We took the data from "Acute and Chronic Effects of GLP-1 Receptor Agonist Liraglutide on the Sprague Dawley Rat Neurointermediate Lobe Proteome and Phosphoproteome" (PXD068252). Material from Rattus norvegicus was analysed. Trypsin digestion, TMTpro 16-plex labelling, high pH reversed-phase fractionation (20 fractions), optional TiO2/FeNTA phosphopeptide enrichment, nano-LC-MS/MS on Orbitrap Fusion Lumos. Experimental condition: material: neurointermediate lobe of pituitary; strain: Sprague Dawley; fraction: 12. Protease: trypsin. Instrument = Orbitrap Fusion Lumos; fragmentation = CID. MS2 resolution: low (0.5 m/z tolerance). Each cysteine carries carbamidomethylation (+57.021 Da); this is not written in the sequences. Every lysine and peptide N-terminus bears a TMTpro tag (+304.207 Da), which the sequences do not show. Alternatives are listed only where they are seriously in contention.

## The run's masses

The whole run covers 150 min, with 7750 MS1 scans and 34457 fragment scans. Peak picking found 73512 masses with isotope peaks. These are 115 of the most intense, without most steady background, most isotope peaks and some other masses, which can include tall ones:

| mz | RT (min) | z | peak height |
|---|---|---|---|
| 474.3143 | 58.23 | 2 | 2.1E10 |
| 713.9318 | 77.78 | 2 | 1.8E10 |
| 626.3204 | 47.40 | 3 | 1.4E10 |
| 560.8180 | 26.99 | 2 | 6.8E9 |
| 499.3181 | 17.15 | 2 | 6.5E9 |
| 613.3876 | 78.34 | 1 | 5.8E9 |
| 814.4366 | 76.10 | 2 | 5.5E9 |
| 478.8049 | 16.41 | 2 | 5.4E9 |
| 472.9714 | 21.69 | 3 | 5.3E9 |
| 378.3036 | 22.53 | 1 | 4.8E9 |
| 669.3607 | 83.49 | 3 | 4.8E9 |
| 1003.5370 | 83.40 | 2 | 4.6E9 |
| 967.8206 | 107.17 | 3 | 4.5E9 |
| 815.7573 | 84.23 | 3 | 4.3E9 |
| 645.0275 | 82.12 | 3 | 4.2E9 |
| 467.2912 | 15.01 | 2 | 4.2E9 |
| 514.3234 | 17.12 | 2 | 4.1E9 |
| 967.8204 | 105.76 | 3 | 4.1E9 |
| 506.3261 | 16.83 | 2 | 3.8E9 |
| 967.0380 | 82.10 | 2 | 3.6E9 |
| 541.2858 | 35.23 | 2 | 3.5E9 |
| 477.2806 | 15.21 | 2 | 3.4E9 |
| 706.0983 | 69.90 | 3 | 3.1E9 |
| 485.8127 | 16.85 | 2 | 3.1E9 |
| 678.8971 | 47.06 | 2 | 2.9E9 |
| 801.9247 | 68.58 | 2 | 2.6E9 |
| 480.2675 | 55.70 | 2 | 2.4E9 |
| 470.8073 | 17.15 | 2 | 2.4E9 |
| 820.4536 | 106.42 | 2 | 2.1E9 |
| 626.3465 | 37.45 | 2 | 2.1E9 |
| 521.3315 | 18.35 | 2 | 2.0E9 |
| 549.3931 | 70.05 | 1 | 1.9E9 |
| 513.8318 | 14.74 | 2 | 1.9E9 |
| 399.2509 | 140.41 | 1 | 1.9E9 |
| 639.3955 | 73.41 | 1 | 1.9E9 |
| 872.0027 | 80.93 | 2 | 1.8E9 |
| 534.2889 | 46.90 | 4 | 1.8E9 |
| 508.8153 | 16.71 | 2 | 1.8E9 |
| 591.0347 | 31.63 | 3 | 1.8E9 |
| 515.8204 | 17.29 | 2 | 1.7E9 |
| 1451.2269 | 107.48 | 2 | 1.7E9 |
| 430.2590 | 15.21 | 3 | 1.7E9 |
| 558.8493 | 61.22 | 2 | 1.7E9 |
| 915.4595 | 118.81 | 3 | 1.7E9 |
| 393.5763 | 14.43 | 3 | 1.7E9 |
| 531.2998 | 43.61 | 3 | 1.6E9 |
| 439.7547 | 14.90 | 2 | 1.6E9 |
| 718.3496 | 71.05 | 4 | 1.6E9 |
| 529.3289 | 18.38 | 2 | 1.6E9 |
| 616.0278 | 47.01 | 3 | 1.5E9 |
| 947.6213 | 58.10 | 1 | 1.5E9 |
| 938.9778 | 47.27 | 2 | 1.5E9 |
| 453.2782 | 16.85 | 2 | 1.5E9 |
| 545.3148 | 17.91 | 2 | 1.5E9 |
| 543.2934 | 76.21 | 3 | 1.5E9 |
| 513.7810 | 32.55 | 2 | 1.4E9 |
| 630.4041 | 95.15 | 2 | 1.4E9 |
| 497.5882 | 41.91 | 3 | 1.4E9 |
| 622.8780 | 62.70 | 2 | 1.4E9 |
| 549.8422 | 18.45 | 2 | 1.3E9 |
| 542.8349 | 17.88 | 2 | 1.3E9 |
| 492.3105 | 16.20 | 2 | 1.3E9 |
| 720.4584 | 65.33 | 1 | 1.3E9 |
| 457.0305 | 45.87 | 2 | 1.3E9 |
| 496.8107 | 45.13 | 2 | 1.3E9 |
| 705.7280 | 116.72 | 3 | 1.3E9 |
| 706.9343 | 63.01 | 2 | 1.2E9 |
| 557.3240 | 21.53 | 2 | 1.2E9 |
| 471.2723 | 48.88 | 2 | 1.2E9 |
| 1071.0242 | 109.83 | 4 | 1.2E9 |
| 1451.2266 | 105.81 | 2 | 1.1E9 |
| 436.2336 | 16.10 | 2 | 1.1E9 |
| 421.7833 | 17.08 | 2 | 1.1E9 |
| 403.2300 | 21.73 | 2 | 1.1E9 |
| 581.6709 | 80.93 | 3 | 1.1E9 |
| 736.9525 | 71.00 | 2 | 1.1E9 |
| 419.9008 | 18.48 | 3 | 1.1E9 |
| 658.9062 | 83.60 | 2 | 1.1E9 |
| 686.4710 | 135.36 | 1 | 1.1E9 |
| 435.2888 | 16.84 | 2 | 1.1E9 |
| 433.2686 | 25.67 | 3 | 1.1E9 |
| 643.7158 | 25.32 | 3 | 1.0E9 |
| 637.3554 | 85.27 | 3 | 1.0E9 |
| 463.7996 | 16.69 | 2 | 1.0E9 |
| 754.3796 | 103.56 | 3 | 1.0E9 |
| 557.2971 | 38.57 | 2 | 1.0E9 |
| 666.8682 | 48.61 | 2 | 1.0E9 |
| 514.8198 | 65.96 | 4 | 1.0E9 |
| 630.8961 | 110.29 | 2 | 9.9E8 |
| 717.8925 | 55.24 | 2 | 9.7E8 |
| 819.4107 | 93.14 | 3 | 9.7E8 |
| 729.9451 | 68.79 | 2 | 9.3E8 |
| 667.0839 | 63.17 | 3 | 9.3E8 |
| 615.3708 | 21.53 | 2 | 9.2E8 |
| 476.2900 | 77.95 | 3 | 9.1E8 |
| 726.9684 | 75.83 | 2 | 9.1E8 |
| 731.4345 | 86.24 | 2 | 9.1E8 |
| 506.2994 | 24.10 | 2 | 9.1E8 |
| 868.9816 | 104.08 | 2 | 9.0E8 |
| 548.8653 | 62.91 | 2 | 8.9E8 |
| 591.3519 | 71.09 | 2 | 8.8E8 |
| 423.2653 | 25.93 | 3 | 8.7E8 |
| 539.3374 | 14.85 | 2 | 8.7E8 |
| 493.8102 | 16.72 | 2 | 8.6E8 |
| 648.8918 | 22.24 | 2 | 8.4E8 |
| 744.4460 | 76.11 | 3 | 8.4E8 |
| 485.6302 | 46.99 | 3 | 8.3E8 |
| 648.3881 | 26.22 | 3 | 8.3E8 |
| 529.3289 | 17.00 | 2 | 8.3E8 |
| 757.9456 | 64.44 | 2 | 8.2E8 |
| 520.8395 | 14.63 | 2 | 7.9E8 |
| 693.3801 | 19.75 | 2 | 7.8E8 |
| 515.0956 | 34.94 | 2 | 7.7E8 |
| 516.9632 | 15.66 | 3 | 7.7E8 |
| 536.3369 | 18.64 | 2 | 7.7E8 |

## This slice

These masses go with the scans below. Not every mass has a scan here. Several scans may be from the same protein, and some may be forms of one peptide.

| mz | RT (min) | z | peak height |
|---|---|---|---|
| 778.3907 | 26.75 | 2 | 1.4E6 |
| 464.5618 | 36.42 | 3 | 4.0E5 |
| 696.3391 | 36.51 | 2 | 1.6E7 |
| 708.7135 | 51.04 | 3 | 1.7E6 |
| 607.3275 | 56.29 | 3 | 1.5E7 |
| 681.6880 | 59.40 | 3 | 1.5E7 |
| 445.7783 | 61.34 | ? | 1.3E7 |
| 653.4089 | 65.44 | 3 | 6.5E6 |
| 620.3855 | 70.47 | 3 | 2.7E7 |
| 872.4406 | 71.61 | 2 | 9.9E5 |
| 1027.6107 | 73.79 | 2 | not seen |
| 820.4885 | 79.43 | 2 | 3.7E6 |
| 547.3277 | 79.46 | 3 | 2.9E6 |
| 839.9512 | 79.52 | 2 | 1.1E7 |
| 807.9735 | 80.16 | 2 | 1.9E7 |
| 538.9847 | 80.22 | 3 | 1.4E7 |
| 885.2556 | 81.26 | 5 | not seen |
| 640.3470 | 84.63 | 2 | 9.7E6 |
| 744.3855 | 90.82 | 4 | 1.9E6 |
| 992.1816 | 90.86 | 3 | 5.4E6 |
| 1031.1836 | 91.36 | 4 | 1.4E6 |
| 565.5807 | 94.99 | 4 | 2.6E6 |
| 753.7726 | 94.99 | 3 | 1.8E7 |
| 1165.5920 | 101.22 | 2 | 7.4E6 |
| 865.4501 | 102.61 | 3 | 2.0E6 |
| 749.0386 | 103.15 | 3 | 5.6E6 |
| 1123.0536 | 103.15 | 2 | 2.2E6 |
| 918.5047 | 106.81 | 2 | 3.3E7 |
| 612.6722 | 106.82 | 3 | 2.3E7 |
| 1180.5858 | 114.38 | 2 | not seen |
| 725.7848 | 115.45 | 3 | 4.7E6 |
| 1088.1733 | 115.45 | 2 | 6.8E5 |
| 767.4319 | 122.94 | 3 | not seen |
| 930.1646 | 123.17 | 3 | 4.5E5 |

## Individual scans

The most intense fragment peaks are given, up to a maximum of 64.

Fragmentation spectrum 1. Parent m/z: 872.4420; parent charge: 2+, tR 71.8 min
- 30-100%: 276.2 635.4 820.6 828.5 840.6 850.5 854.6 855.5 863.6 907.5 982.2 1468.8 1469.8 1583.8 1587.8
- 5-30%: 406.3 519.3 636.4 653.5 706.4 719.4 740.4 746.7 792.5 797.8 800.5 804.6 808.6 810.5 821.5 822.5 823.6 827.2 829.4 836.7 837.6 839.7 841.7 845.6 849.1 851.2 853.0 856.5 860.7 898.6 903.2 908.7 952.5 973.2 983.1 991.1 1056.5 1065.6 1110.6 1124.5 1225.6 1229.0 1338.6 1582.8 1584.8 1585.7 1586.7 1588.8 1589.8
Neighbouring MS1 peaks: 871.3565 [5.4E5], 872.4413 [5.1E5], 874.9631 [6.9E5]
Peak annotations: y_2 = 276.2, y_7 = 792.5, y_10 = 1124.5, y_11 = 1225.6, y_12 = 1338.6, b_1 = 406.3, b_5 = 821.5, b_6 = 952.5, b_7 = 1065.6, b_11 = 1468.8, b_5-NH3 = 804.6, y_5 or b_2 = 519.3, precursor-H2O++ = 863.6, b_11 iso1 = 1469.8
What it could be:
1. TITSNMLCAGDTR (99%)

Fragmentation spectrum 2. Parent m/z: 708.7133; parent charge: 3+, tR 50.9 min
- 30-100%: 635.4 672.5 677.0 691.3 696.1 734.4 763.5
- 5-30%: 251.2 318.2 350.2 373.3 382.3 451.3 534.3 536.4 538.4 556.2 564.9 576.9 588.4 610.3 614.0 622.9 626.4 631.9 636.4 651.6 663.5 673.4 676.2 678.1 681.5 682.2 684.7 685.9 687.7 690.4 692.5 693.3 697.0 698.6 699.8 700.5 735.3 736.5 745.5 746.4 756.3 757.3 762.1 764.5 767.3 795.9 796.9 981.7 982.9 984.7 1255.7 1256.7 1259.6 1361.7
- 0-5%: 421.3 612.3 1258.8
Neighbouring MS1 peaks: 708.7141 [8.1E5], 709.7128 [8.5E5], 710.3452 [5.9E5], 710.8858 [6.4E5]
Peak annotations: y_1 = 451.3, y_2 = 538.4, y_3 = 635.4, y_3++ = 318.2, y_4 = 763.5, y_4++ = 382.3, y_10++ = 696.1, b_3 = 536.4, b_5 = 734.4, b_9++ = 588.4, b_10++ = 631.9, b_11 = 1361.7, b_11++ = 681.5, b_10-H2O++ = 622.9, b_11-H2O++ = 672.5, a_2 = 421.3, b_12++ or y_4-H2O = 745.5, y_3 iso1 = 636.4, b_5 iso1 = 735.3, y_4 iso1 = 764.5
What it could be:
1. GSSPTPPCSSVQPSK (99%)

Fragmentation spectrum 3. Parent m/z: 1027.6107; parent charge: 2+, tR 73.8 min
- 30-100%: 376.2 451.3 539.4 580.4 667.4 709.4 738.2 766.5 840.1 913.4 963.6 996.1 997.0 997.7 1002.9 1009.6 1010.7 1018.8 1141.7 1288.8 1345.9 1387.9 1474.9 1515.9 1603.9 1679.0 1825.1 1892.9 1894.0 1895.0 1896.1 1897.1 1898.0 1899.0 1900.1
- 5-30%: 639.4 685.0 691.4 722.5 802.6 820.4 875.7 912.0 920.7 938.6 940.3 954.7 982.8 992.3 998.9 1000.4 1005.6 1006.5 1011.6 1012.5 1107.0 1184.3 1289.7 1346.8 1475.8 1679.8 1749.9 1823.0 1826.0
Peak annotations: y_1 = 451.3, y_2 = 580.4, y_3 = 709.4, y_4 = 1141.7, y_5 = 1288.8, y_6 = 1387.9, y_7 = 1515.9, y_8 = 1679.0, y_8++ = 840.1, b_1 = 376.2, b_2 = 539.4, b_3 = 667.4, b_4 = 766.5, b_5 = 913.4, b_6 = 1345.9, b_7 = 1474.9, b_7++ = 738.2, b_8 = 1603.9, b_8++ = 802.6, y_3-H2O = 691.4, a_3 = 639.4, precursor-H2O++ = 1018.8, y_5 iso1 = 1289.7, b_6 iso1 = 1346.8, b_7 iso1 = 1475.8, y_8 iso1 = 1679.8
What it could be:
1. AYQVFKEEK (99%)

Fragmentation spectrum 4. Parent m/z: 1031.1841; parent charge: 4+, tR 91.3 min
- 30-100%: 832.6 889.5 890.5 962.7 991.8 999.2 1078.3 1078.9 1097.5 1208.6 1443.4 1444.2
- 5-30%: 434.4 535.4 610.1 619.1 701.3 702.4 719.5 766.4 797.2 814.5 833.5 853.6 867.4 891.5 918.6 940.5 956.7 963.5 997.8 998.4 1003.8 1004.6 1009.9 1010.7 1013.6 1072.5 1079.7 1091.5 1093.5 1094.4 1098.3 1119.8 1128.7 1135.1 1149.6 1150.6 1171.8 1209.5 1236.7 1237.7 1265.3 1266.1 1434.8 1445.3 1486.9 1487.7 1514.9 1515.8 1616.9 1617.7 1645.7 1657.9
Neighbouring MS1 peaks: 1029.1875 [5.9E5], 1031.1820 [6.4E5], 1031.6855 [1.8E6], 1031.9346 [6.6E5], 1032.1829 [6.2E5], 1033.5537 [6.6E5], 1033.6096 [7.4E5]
Peak annotations: y_6 = 766.4, y_7 = 867.4, y_9 = 1093.5, y_16++ = 940.5, y_19++ = 1128.7, y_21++ = 1265.3, y_24++ = 1443.4, y_24+++ = 962.7, y_25++ = 1486.9, y_25+++ = 991.8, y_27++ = 1616.9, y_28+++ = 1097.5, y_29+++ = 1135.1, b_2 = 535.4, b_4 = 719.5, b_5 = 832.6, b_6 = 889.5, b_8 = 1149.6, b_9 = 1236.7, b_9++ = 619.1, b_12++ = 797.2, b_24++ = 1514.9, b_5-H2O = 814.5, b_1 or y_7++ = 434.4, y_18++ or y_27+++ = 1078.3, y_20++ or y_10 = 1208.6, b_5 iso1 = 833.5, b_6 iso1 = 890.5, y_9 iso1 = 1094.4, b_8 iso1 = 1150.6, b_9 iso1 = 1237.7
What it could be:
1. ETPSLGPYSPCVLCTCN[Deamidated]GHSETCDPETGVCDCR at M+1 (90%)

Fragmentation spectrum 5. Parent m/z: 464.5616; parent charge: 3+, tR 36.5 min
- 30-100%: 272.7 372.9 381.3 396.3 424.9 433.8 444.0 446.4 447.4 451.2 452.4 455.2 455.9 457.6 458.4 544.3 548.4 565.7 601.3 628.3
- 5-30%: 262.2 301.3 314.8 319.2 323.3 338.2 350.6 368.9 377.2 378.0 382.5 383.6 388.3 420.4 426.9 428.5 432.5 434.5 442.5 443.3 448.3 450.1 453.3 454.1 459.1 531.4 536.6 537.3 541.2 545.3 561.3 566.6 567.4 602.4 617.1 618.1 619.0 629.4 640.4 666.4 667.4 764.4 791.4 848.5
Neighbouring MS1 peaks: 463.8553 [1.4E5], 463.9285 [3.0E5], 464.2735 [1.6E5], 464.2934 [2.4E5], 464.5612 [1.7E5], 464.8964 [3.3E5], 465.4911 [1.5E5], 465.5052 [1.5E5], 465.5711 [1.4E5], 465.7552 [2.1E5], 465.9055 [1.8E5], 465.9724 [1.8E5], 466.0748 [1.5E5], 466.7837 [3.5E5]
Peak annotations: y_2 = 262.2, y_3 = 319.2, y_4 = 447.4, y_5 = 544.3, y_5++ = 272.7, y_6 = 601.3, y_7 = 764.4, b_2 = 628.3, b_3 = 791.4, b_4 = 848.5, b_4++ = 424.9, b_6++ = 537.3, b_7++ = 565.7, y_6++ or y_3-H2O = 301.3, y_5 iso1 = 545.3, y_6 iso1 = 602.4, b_2 iso1 = 629.4
What it could be:
1. YCYGPQGSR (99%)

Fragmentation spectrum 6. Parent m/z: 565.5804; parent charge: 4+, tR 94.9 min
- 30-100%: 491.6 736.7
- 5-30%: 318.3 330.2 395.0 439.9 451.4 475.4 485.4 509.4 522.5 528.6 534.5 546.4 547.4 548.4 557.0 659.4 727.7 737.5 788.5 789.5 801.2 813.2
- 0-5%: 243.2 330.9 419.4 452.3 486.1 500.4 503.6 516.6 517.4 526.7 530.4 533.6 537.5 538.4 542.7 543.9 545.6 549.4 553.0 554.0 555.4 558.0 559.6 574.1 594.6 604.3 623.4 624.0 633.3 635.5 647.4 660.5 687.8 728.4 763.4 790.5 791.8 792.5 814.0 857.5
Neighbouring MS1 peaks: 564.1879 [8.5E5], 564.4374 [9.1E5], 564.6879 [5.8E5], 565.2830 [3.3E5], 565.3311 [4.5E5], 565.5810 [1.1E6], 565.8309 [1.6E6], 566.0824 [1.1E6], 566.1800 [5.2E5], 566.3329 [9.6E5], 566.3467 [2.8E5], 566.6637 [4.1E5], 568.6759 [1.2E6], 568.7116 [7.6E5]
Peak annotations: y_1 = 451.4, y_2 = 538.4, y_3 = 635.5, y_3++ = 318.3, y_10++ = 736.7, y_10+++ = 491.6, b_3 = 546.4, b_4 = 659.4, b_4++ = 330.2, b_5 = 788.5, b_5++ = 395.0, b_12++ = 813.2, y_10-H2O++ = 727.7, y_1 iso1 = 452.3, b_3 iso1 = 547.4, b_4 iso1 = 660.5, b_5 iso1 = 789.5
What it could be:
1. AGLLEPEVFHLNPSK (99%)

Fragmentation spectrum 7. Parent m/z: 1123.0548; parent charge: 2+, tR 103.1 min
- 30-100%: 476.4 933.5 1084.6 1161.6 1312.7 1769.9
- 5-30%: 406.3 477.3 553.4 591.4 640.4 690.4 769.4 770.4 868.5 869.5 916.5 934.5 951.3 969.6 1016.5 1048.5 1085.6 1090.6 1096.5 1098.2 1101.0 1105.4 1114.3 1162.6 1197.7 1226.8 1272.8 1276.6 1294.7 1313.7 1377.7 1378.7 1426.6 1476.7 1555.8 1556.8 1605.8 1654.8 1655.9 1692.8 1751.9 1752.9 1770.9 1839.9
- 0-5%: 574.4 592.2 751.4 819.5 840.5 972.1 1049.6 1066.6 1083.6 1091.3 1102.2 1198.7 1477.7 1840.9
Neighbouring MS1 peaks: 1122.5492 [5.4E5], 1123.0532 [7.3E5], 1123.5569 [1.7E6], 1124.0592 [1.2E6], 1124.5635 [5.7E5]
Peak annotations: y_4 = 476.4, y_5 = 591.4, y_6 = 690.4, y_7 = 819.5, y_8 = 933.5, y_9 = 1048.5, y_10 = 1161.6, y_11 = 1276.6, y_12 = 1377.7, y_13 = 1476.7, y_14 = 1605.8, y_15 = 1692.8, y_16 = 1839.9, b_1 = 406.3, b_2 = 553.4, b_3 = 640.4, b_4 = 769.4, b_5 = 868.5, b_6 = 969.6, b_7 = 1084.6, b_8 = 1197.7, b_9 = 1312.7, b_10 = 1426.6, b_11 = 1555.8, b_12 = 1654.8, b_13 = 1769.9, y_5-NH3 = 574.4, y_8-NH3 = 916.5, b_4-H2O = 751.4, b_7-H2O = 1066.6, b_9-H2O = 1294.7, b_13-H2O = 1751.9, a_5 = 840.5, precursor-H2O++ = 1114.3, y_4 iso1 = 477.3, y_5 iso1 = 592.2, b_4 iso1 = 770.4, b_5 iso1 = 869.5, y_8 iso1 = 934.5, y_9 iso1 = 1049.6, b_7 iso1 = 1085.6, y_10 iso1 = 1162.6, b_8 iso1 = 1198.7, b_9 iso1 = 1313.7, y_12 iso1 = 1378.7, y_13 iso1 = 1477.7, b_11 iso1 = 1556.8, b_12 iso1 = 1655.9, b_13 iso1 = 1770.9, y_16 iso1 = 1840.9
What it could be:
1. TFSEVTDLDNEVN[Deamidated]GMLR (98%)

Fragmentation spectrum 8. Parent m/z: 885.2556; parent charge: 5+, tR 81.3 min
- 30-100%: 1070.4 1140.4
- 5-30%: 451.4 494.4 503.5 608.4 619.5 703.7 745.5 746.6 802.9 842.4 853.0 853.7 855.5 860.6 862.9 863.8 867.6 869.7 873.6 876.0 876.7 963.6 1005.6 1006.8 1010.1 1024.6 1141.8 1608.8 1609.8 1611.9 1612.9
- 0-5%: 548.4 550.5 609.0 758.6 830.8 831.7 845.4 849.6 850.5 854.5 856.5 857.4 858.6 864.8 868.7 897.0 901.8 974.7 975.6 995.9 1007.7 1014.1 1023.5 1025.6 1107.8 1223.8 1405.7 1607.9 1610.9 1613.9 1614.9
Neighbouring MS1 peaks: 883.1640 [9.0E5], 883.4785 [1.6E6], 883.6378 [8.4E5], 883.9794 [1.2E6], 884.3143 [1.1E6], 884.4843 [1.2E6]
Peak annotations: nothing assigned
What it could be: unknown

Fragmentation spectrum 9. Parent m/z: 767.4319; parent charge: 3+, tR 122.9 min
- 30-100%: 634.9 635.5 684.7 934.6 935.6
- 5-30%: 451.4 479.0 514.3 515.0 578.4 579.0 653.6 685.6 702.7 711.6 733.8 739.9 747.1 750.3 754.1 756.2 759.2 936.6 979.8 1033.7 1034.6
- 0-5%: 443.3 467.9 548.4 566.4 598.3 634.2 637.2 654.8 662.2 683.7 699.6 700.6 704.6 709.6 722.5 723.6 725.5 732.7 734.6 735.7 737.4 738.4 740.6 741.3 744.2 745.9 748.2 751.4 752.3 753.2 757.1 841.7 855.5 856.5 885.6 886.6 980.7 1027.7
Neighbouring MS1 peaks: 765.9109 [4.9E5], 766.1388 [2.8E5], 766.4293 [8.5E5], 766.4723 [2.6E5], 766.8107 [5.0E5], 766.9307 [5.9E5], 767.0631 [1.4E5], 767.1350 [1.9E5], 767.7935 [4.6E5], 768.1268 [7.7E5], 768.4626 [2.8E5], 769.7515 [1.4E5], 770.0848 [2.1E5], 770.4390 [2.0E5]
Peak annotations: nothing assigned
What it could be: none found

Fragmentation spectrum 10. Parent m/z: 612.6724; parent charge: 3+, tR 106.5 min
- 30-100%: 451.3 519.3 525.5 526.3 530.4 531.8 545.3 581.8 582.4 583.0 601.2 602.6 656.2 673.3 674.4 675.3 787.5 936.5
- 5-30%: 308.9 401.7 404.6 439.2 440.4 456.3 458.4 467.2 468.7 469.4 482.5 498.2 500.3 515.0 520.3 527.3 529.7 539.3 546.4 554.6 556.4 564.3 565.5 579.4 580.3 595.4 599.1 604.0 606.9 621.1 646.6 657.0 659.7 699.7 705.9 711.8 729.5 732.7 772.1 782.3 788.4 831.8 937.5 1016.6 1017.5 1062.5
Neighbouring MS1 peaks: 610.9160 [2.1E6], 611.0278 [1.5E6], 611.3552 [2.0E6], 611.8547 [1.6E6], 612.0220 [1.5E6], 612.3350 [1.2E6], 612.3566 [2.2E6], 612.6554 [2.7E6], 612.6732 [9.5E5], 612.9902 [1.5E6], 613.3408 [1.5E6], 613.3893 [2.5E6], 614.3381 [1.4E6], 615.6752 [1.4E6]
Peak annotations: y_5 = 545.3, y_6 = 674.4, y_7 = 787.5, y_10++ = 515.0, b_2 = 564.3, b_6 = 936.5, b_7++ = 525.5, b_8++ = 581.8, b_9++ = 646.6, b_11++ = 732.7, b_13++ = 831.8, precursor-H2O+++ = 606.9, y_6 iso1 = 675.3, y_7 iso1 = 788.4, b_6 iso1 = 937.5
What it could be:
1. VCPFAGILEN[Deamidated]GVVR (90%)

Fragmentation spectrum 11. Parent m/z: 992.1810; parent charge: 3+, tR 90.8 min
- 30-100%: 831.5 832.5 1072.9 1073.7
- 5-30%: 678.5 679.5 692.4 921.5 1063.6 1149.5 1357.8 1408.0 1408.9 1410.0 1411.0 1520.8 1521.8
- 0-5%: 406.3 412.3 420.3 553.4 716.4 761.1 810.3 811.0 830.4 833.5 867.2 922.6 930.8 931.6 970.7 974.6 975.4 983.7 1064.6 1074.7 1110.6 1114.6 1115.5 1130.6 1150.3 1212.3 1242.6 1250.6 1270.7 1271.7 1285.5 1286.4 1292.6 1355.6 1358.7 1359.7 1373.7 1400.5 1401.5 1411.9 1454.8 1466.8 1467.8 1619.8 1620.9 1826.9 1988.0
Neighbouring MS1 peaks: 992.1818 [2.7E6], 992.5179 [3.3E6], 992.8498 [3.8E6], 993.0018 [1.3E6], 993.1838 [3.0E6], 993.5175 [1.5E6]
Peak annotations: y_6 = 678.5, y_7 = 1110.6, y_8 = 1270.7, y_9 = 1357.8, y_10 = 1520.8, y_10++ = 761.1, y_11 = 1619.8, y_16++ = 1072.9, y_19++ = 1285.5, b_1 = 406.3, b_2 = 553.4, b_3 = 716.4, b_4 = 831.5, b_7 = 1114.6, b_8 = 1242.6, b_9 = 1355.6, b_10 = 1454.8, b_14++ = 1149.5, y_16-H2O++ = 1063.6, b_4 iso1 = 832.5, b_7 iso1 = 1115.5, y_9 iso1 = 1358.7, y_10 iso1 = 1521.8, y_11 iso1 = 1620.9
What it could be:
1. TFYDPGEQIVYSCKPGYVSR (99%)

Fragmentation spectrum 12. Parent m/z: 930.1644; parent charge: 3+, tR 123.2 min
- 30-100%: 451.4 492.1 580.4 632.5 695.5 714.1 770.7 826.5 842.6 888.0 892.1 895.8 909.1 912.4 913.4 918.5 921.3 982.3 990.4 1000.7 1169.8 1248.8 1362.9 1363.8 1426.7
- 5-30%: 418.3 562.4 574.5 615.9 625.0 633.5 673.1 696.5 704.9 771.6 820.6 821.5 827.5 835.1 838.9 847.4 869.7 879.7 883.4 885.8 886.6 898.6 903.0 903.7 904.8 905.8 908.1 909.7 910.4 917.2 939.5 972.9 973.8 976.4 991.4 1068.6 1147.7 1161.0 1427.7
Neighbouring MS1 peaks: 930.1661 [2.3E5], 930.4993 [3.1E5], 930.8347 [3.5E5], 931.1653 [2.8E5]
Peak annotations: y_1 = 451.4, y_2 = 580.4, y_3 = 695.5, y_4 = 826.5, y_5 = 939.5, y_6 = 1068.6, y_9 = 1426.7, y_9++ = 714.1, y_10++ = 770.7, y_11++ = 821.5, b_1 = 418.3, b_3 = 632.5, b_5 = 842.6, b_7 = 1000.7, b_8 = 1147.7, b_9 = 1248.8, b_9++ = 625.0, b_10 = 1362.9, b_15++ = 982.3, b_18++ = 1169.8, y_2-H2O = 562.4, y_9-H2O++ = 704.9, b_9-H2O++ = 615.9, b_10-H2O++ = 673.1, b_3 iso1 = 633.5, y_3 iso1 = 696.5, y_4 iso1 = 827.5, b_10 iso1 = 1363.8, y_9 iso1 = 1427.7
What it could be:
1. ITLPLSAFTNPTCEIMDEK (99%)

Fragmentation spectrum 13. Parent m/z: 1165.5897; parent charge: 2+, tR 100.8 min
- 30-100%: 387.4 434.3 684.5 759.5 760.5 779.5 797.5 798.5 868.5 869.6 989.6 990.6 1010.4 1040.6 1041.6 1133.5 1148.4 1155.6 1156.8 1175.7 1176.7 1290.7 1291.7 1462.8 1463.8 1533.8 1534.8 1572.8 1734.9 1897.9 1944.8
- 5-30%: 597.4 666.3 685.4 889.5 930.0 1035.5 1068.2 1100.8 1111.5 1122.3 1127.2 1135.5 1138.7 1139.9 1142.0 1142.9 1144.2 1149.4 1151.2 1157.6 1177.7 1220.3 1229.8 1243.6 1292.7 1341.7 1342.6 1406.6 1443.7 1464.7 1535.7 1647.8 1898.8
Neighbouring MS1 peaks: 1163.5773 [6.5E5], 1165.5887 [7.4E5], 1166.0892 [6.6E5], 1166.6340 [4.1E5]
Peak annotations: y_3 = 387.4, y_7 = 759.5, y_9 = 989.6, y_11 = 1175.7, y_12 = 1290.7, y_14 = 1462.8, y_15 = 1533.8, b_1 = 434.3, b_2 = 597.4, b_3 = 684.5, b_4 = 797.5, b_5 = 868.5, b_7 = 1040.6, b_8 = 1155.6, b_10 = 1341.7, b_3-H2O = 666.3, b_4-H2O = 779.5, precursor-H2O++ = 1156.8, b_3 iso1 = 685.4, b_4 iso1 = 798.5, b_5 iso1 = 869.6
What it could be:
1. EYSIAGDDSVTEGVTDLVR (99%)

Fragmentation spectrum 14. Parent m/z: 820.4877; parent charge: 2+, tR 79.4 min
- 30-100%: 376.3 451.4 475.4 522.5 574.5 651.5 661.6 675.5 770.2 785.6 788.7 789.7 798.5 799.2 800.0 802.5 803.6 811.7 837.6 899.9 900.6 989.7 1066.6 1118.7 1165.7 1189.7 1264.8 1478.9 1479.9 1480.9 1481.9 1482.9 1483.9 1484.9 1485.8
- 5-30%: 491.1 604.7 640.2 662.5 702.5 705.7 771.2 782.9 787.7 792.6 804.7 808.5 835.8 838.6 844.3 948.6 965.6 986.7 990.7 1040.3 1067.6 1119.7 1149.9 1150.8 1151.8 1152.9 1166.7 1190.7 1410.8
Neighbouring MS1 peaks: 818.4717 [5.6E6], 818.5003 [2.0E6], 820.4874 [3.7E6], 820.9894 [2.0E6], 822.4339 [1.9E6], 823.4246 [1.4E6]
Peak annotations: y_1 = 451.4, y_2 = 522.5, y_3 = 651.5, y_4 = 837.6, y_5 = 965.6, y_6 = 1066.6, y_7 = 1165.7, y_8 = 1264.8, b_1 = 376.3, b_2 = 475.4, b_3 = 574.5, b_4 = 675.5, b_5 = 803.6, b_6 = 989.7, b_7 = 1118.7, b_8 = 1189.7, y_5-NH3 = 948.6, b_5-H2O = 785.6, precursor-H2O++ = 811.7, b_5 iso1 = 804.7, y_4 iso1 = 838.6, b_6 iso1 = 990.7, y_6 iso1 = 1067.6, b_7 iso1 = 1119.7, y_7 iso1 = 1166.7, b_8 iso1 = 1190.7
What it could be:
1. AVVTQWEAK (99%)

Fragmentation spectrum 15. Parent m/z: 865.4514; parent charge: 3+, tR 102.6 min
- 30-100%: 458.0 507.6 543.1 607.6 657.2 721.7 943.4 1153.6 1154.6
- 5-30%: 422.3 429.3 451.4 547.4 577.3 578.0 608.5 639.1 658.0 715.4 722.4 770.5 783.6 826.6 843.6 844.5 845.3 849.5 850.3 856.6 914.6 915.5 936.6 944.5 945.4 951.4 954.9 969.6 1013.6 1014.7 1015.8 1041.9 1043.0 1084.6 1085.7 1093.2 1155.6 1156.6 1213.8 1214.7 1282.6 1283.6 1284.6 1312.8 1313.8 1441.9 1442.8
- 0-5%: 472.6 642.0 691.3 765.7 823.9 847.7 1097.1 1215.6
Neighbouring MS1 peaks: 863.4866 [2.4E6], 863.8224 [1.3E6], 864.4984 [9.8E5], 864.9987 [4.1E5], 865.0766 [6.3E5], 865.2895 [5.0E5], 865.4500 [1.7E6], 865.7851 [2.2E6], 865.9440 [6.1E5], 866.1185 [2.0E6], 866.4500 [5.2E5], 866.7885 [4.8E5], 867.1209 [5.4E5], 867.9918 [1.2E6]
Peak annotations: y_7 = 943.4, y_9 = 1153.6, y_9++ = 577.3, y_10 = 1282.6, y_10++ = 642.0, y_11++ = 691.3, b_2 = 547.4, b_4 = 715.4, b_5 = 843.6, b_6 = 914.6, b_6++ = 458.0, b_7 = 1013.6, b_7++ = 507.6, b_8 = 1084.6, b_8++ = 543.1, b_9 = 1213.8, b_9++ = 607.6, b_10 = 1312.8, b_10++ = 657.2, b_11 = 1441.9, b_11++ = 721.7, b_5++ or y_3-NH3 = 422.3, b_13++ or b_5-NH3 = 826.6, b_6 iso1 = 915.5, y_7 iso1 = 944.5, b_7 iso1 = 1014.7, b_8 iso1 = 1085.7, b_9 iso1 = 1214.7, b_10 iso1 = 1313.8, b_11 iso1 = 1442.8
What it could be:
1. IEPAQAVAEVEPLPEDYYTR (99%)

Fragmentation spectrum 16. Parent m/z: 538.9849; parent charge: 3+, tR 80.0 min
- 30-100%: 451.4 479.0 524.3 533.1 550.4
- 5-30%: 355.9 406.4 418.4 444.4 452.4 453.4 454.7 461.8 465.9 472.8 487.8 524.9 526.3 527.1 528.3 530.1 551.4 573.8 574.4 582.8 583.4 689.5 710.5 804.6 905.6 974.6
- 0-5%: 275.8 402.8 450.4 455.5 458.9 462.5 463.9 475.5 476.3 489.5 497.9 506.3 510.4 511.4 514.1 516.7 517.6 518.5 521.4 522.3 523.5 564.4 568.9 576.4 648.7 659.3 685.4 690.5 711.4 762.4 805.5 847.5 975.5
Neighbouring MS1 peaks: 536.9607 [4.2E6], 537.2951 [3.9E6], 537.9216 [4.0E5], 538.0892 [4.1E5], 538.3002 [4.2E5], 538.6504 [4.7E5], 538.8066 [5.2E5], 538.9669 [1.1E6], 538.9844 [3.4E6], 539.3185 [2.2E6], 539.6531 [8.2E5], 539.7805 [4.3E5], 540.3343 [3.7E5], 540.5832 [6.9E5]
Peak annotations: y_1 = 451.4, y_2 = 550.4, y_3 = 710.5, y_3++ = 355.9, y_4++ = 406.4, y_5++ = 463.9, b_1 = 418.4, b_3 = 576.4, b_4 = 689.5, b_5 = 804.6, b_6 = 905.6, b_6++ = 453.4, b_8++ = 582.8, b_6-H2O++ = 444.4, b_7-H2O++ = 524.3, b_8-H2O++ = 573.8, precursor-H2O+++ = 533.1, y_1 iso1 = 452.4, y_2 iso1 = 551.4, b_4 iso1 = 690.5, y_3 iso1 = 711.4, b_5 iso1 = 805.5
What it could be:
1. ISALDTCVK (99%)

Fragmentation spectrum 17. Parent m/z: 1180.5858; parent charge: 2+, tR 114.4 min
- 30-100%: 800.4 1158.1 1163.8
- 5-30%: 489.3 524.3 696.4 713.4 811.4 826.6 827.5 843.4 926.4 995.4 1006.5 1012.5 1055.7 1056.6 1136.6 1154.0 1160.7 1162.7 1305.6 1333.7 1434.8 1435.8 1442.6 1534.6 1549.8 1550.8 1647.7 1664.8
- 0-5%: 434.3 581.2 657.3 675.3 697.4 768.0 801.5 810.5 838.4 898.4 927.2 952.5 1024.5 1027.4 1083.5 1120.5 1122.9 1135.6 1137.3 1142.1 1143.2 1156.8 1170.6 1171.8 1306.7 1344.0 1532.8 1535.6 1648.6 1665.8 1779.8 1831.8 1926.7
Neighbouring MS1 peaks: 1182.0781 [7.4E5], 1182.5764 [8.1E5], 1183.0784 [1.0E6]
Peak annotations: y_6 = 713.4, y_7 = 826.6, y_9 = 1055.7, y_10 = 1170.6, y_11 = 1333.7, y_12 = 1434.8, y_13 = 1549.8, y_14 = 1664.8, y_15 = 1779.8, b_1 = 434.3, b_2 = 581.2, b_3 = 696.4, b_4 = 811.4, b_5 = 926.4, b_6 = 1027.4, b_8 = 1305.6, b_10 = 1534.6, b_11 = 1647.7, b_13 = 1831.8, y_13-NH3 = 1532.8, a_5 = 898.4, a_7 = 1162.7, b_3 iso1 = 697.4, y_7 iso1 = 827.5, y_9 iso1 = 1056.6, b_8 iso1 = 1306.7, y_12 iso1 = 1435.8, b_10 iso1 = 1535.6, y_13 iso1 = 1550.8, b_11 iso1 = 1648.6, y_14 iso1 = 1665.8
What it could be:
1. EFDDDTYDNDIALLQLR (99%)

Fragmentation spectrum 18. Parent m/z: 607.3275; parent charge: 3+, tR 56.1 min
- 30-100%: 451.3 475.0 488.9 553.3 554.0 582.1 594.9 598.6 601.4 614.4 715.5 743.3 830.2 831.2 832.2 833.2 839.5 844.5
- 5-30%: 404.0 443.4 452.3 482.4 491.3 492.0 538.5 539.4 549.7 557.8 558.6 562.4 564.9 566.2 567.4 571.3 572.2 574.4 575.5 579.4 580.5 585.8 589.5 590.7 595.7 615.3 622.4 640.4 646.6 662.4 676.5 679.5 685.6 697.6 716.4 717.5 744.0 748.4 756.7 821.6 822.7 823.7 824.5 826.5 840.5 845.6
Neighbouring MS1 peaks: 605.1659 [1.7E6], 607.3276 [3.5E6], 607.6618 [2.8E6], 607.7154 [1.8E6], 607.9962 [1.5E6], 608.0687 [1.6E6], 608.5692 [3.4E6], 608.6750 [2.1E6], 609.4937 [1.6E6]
Peak annotations: y_1 = 451.3, y_2 = 614.4, y_3 = 715.5, y_4 = 844.5, y_5++ = 491.3, y_6++ = 571.3, b_3 = 622.4, b_4 = 679.5, b_5 = 839.5, b_6++ = 488.9, b_7++ = 553.3, b_9++ = 685.6, y_4-H2O = 826.5, b_4-NH3 = 662.4, precursor-H2O+++ = 601.4, y_1 iso1 = 452.3, y_2 iso1 = 615.3, y_3 iso1 = 716.4, b_5 iso1 = 840.5, y_4 iso1 = 845.6
What it could be:
1. AVFGCHETYK (99%)

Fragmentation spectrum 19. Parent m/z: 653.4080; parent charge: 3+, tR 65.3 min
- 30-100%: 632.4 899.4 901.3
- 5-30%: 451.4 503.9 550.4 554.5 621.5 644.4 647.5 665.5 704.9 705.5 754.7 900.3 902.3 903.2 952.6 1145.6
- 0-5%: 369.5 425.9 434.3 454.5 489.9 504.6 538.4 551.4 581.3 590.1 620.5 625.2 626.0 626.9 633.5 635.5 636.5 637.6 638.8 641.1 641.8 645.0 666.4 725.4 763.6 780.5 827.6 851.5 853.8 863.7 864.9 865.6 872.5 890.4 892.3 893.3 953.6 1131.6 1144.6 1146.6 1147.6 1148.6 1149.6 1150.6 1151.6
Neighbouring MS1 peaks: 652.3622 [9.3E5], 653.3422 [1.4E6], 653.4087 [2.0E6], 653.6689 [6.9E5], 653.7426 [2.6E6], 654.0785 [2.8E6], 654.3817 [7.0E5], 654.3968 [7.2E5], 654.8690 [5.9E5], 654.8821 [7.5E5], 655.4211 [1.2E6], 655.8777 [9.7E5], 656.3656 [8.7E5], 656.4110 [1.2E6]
Peak annotations: y_1 = 451.4, y_2 = 550.4, y_3 = 665.5, y_4 = 780.5, y_5 = 851.5, y_6 = 952.6, b_4++ = 503.9, b_5++ = 554.5, b_6++ = 590.1, b_8++ = 704.9, b_9++ = 754.7, y_1-NH3 = 434.3, y_2 iso1 = 551.4, y_3 iso1 = 666.4, y_6 iso1 = 953.6
What it could be:
1. KLGVTADDVK (99%)

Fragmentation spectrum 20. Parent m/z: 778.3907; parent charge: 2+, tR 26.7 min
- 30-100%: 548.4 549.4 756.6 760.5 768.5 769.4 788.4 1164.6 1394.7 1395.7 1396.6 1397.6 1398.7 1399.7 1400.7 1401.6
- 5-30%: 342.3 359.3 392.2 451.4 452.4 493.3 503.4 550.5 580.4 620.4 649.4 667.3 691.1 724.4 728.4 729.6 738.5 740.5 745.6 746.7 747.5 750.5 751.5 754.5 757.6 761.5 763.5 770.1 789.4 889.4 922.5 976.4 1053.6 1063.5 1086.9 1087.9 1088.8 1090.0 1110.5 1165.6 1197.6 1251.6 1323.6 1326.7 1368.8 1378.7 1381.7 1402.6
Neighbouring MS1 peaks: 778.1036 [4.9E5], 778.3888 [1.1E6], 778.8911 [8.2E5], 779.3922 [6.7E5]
Peak annotations: y_3 = 359.3, y_5 = 503.4, y_8 = 788.4, y_9 = 889.4, y_10 = 976.4, y_11 = 1063.5, y_12 = 1164.6, b_1 = 392.2, b_2 = 493.3, b_3 = 580.4, b_4 = 667.3, b_5 = 768.5, b_7 = 922.5, b_8 = 1053.6, b_9 = 1110.5, b_10 = 1197.6, b_12 = 1381.7, y_3-NH3 = 342.3, b_4-H2O = 649.4, b_5-H2O = 750.5, a_5 = 740.5, precursor-H2O++ = 769.4, b_5-H2O iso1 = 751.5, y_8 iso1 = 789.4, y_12 iso1 = 1165.6
What it could be:
1. STSSTPGMGSPSR (99%)

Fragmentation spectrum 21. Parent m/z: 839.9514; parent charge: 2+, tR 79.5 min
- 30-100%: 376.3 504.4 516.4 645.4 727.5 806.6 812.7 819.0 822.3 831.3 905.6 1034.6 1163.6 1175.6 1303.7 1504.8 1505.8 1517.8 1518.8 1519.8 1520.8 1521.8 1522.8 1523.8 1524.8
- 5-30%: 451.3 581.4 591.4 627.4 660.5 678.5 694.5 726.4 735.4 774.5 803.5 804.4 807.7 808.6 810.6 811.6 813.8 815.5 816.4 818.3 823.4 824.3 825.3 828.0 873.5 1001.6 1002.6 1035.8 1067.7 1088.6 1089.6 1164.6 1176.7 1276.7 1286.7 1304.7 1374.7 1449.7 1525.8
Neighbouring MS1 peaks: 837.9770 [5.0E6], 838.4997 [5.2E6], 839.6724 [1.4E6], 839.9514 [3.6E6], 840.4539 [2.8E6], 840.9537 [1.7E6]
Peak annotations: y_4 = 516.4, y_5 = 645.4, y_6 = 774.5, y_7 = 873.5, y_9 = 1001.6, y_10 = 1088.6, y_11 = 1175.6, y_12 = 1303.7, b_1 = 376.3, b_2 = 504.4, b_3 = 591.4, b_4 = 678.5, b_5 = 735.4, b_6 = 806.6, b_7 = 905.6, b_8 = 1034.6, b_9 = 1163.6, b_10 = 1276.7, b_12 = 1504.8, y_5-H2O = 627.4, y_12-NH3 = 1286.7, b_4-H2O = 660.5, precursor-H2O++ = 831.3, b_6 iso1 = 807.7, y_9 iso1 = 1002.6, b_8 iso1 = 1035.8, y_10 iso1 = 1089.6, b_9 iso1 = 1164.6, y_11 iso1 = 1176.7, y_12 iso1 = 1304.7, b_12 iso1 = 1505.8
What it could be:
1. AQSSGAVEEILDR (99%)

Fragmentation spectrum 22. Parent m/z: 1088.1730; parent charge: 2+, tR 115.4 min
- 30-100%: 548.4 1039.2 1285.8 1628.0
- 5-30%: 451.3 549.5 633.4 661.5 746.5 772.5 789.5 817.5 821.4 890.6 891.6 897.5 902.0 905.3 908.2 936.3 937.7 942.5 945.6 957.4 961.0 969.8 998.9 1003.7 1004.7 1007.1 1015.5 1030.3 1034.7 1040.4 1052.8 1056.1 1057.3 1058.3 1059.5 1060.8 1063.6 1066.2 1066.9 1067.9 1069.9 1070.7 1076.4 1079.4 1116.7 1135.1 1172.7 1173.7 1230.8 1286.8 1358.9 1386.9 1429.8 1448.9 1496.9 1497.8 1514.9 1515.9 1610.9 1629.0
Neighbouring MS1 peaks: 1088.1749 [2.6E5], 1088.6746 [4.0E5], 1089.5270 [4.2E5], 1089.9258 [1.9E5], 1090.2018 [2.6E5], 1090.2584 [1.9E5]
Peak annotations: y_1 = 451.3, y_2 = 548.4, y_3 = 661.5, y_4 = 789.5, y_5 = 890.6, y_6 = 1003.7, y_7 = 1116.7, y_8 = 1230.8, y_10 = 1429.8, b_3 = 633.4, b_4 = 746.5, b_5 = 817.5, b_6 = 945.6, b_7 = 1059.5, b_8 = 1172.7, b_9 = 1285.8, b_10 = 1386.9, b_11 = 1514.9, b_12 = 1628.0, b_11-H2O = 1496.9, b_12-NH3 = 1610.9, precursor-H2O++ = 1079.4, y_2 iso1 = 549.5, y_5 iso1 = 891.6, y_6 iso1 = 1004.7, b_8 iso1 = 1173.7, b_9 iso1 = 1286.8, b_11 iso1 = 1515.9, b_12 iso1 = 1629.0
What it could be:
1. TLNLAQNLLTQLPK (99%)

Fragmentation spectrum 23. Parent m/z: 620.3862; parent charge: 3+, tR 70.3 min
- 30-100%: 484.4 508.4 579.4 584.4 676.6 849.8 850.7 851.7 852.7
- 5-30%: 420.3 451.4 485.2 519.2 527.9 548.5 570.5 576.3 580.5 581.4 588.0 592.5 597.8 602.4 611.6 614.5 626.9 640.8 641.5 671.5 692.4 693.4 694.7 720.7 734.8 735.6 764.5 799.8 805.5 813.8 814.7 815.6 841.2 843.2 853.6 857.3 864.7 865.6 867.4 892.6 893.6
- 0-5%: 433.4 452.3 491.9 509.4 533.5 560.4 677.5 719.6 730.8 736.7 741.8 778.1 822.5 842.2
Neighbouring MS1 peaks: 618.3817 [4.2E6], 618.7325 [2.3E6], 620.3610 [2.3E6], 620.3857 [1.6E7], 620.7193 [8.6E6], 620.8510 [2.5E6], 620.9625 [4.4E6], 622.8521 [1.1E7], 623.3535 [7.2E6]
Peak annotations: y_1 = 451.4, y_2 = 508.4, y_3 = 579.4, y_4 = 692.4, y_5 = 805.5, y_6 = 892.6, y_8++ = 720.7, b_1 = 420.3, b_3++ = 484.4, b_4++ = 527.9, b_5++ = 584.4, b_6++ = 640.8, b_7++ = 676.6, precursor-H2O+++ = 614.5, y_1 iso1 = 452.3, y_2 iso1 = 509.4, y_3 iso1 = 580.5, y_4 iso1 = 693.4, y_6 iso1 = 893.6
What it could be:
1. DKDSLLAGK (99%)

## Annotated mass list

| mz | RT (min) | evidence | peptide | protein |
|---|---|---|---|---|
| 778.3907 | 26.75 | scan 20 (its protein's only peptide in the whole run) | STSSTPGMGSPSR | Ppfibp1 (rests on one peptide) |
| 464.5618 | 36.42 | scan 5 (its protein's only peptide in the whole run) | YCYGPQGSR | Fkbp8 (rests on one peptide) |
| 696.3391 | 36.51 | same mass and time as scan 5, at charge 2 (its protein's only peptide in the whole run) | YCYGPQGSR | Fkbp8 (rests on one peptide) |
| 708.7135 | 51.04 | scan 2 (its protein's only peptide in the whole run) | GSSPTPPCSSVQPSK | Stau2 (rests on one peptide) |
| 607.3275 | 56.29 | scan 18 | AVFGCHETYK | Apoh |
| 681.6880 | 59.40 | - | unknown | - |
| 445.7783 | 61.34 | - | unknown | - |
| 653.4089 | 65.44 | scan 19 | KLGVTADDVK | Mdh1 |
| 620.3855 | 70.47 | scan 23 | DKDSLLAGK | Plvap |
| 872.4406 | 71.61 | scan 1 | TITSNMLCAGDTR | Plat |
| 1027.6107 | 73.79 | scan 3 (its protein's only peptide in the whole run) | AYQVFKEEK | Lancl2 (rests on one peptide) |
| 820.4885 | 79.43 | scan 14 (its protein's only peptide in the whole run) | AVVTQWEAK | Gkap1 (rests on one peptide) |
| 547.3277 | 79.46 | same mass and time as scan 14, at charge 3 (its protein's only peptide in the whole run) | AVVTQWEAK | Gkap1 (rests on one peptide) |
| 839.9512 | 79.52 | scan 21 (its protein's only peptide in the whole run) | AQSSGAVEEILDR | Bet1l (rests on one peptide) |
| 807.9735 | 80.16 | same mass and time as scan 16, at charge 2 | ISALDTCVK | Plvap |
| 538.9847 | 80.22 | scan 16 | ISALDTCVK | Plvap |
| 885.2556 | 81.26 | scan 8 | unknown | - |
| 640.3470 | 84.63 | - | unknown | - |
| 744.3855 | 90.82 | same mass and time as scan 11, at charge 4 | TFYDPGEQIVYSCKPGYVSR | Apoh |
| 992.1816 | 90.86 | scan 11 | TFYDPGEQIVYSCKPGYVSR | Apoh |
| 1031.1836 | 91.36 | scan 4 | ETPSLGPYSPCVLCTCN[Deamidated]GHSETCDPETGVCDCR at M+1 | Lamc1 |
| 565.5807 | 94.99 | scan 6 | AGLLEPEVFHLNPSK | Cpt2 |
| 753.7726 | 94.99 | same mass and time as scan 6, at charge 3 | AGLLEPEVFHLNPSK | Cpt2 |
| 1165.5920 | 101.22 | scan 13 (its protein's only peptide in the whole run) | EYSIAGDDSVTEGVTDLVR | Sgsm3 (rests on one peptide) |
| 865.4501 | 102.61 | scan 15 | IEPAQAVAEVEPLPEDYYTR | Dctn4 |
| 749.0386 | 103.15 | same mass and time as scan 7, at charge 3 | TFSEVTDLDNEVN[Deamidated]GMLR | Lamc1 |
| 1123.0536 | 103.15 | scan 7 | TFSEVTDLDNEVN[Deamidated]GMLR | Lamc1 |
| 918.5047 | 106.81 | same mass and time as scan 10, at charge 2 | VCPFAGILEN[Deamidated]GVVR | Apoh |
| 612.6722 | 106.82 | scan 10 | VCPFAGILEN[Deamidated]GVVR | Apoh |
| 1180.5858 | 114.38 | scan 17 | EFDDDTYDNDIALLQLR | Plat |
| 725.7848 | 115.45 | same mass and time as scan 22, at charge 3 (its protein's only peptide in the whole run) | TLNLAQNLLTQLPK | Cpn2 (rests on one peptide) |
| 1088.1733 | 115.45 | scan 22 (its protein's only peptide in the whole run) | TLNLAQNLLTQLPK | Cpn2 (rests on one peptide) |
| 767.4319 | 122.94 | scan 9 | unknown | - |
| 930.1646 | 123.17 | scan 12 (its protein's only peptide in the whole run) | ITLPLSAFTNPTCEIMDEK | Pik3ip1 (rests on one peptide) |

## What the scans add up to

- Scans 1 and 17: 2 peptides of Tissue-type plasminogen activator (Plat, P19637). These scans cover residues 395-411 and 483-495 of its 559 residues.
- Scans 4 and 7: 2 peptides of Laminin subunit gamma-1 (Lamc1, F1MAA7). These scans cover residues 709-741 and 1448-1464 of its 1607 residues.
- Scans 10, 11 and 18: 3 peptides of Beta-2-glycoprotein 1 (Apoh, A6HK92). These scans cover residues 39-58, 83-96 and 230-239 of its 345 residues.
- Scans 16 and 23: 2 peptides of Plasmalemma vesicle-associated protein (Plvap, Q9WV78). These scans cover residues 181-189 and 380-388 of its 438 residues.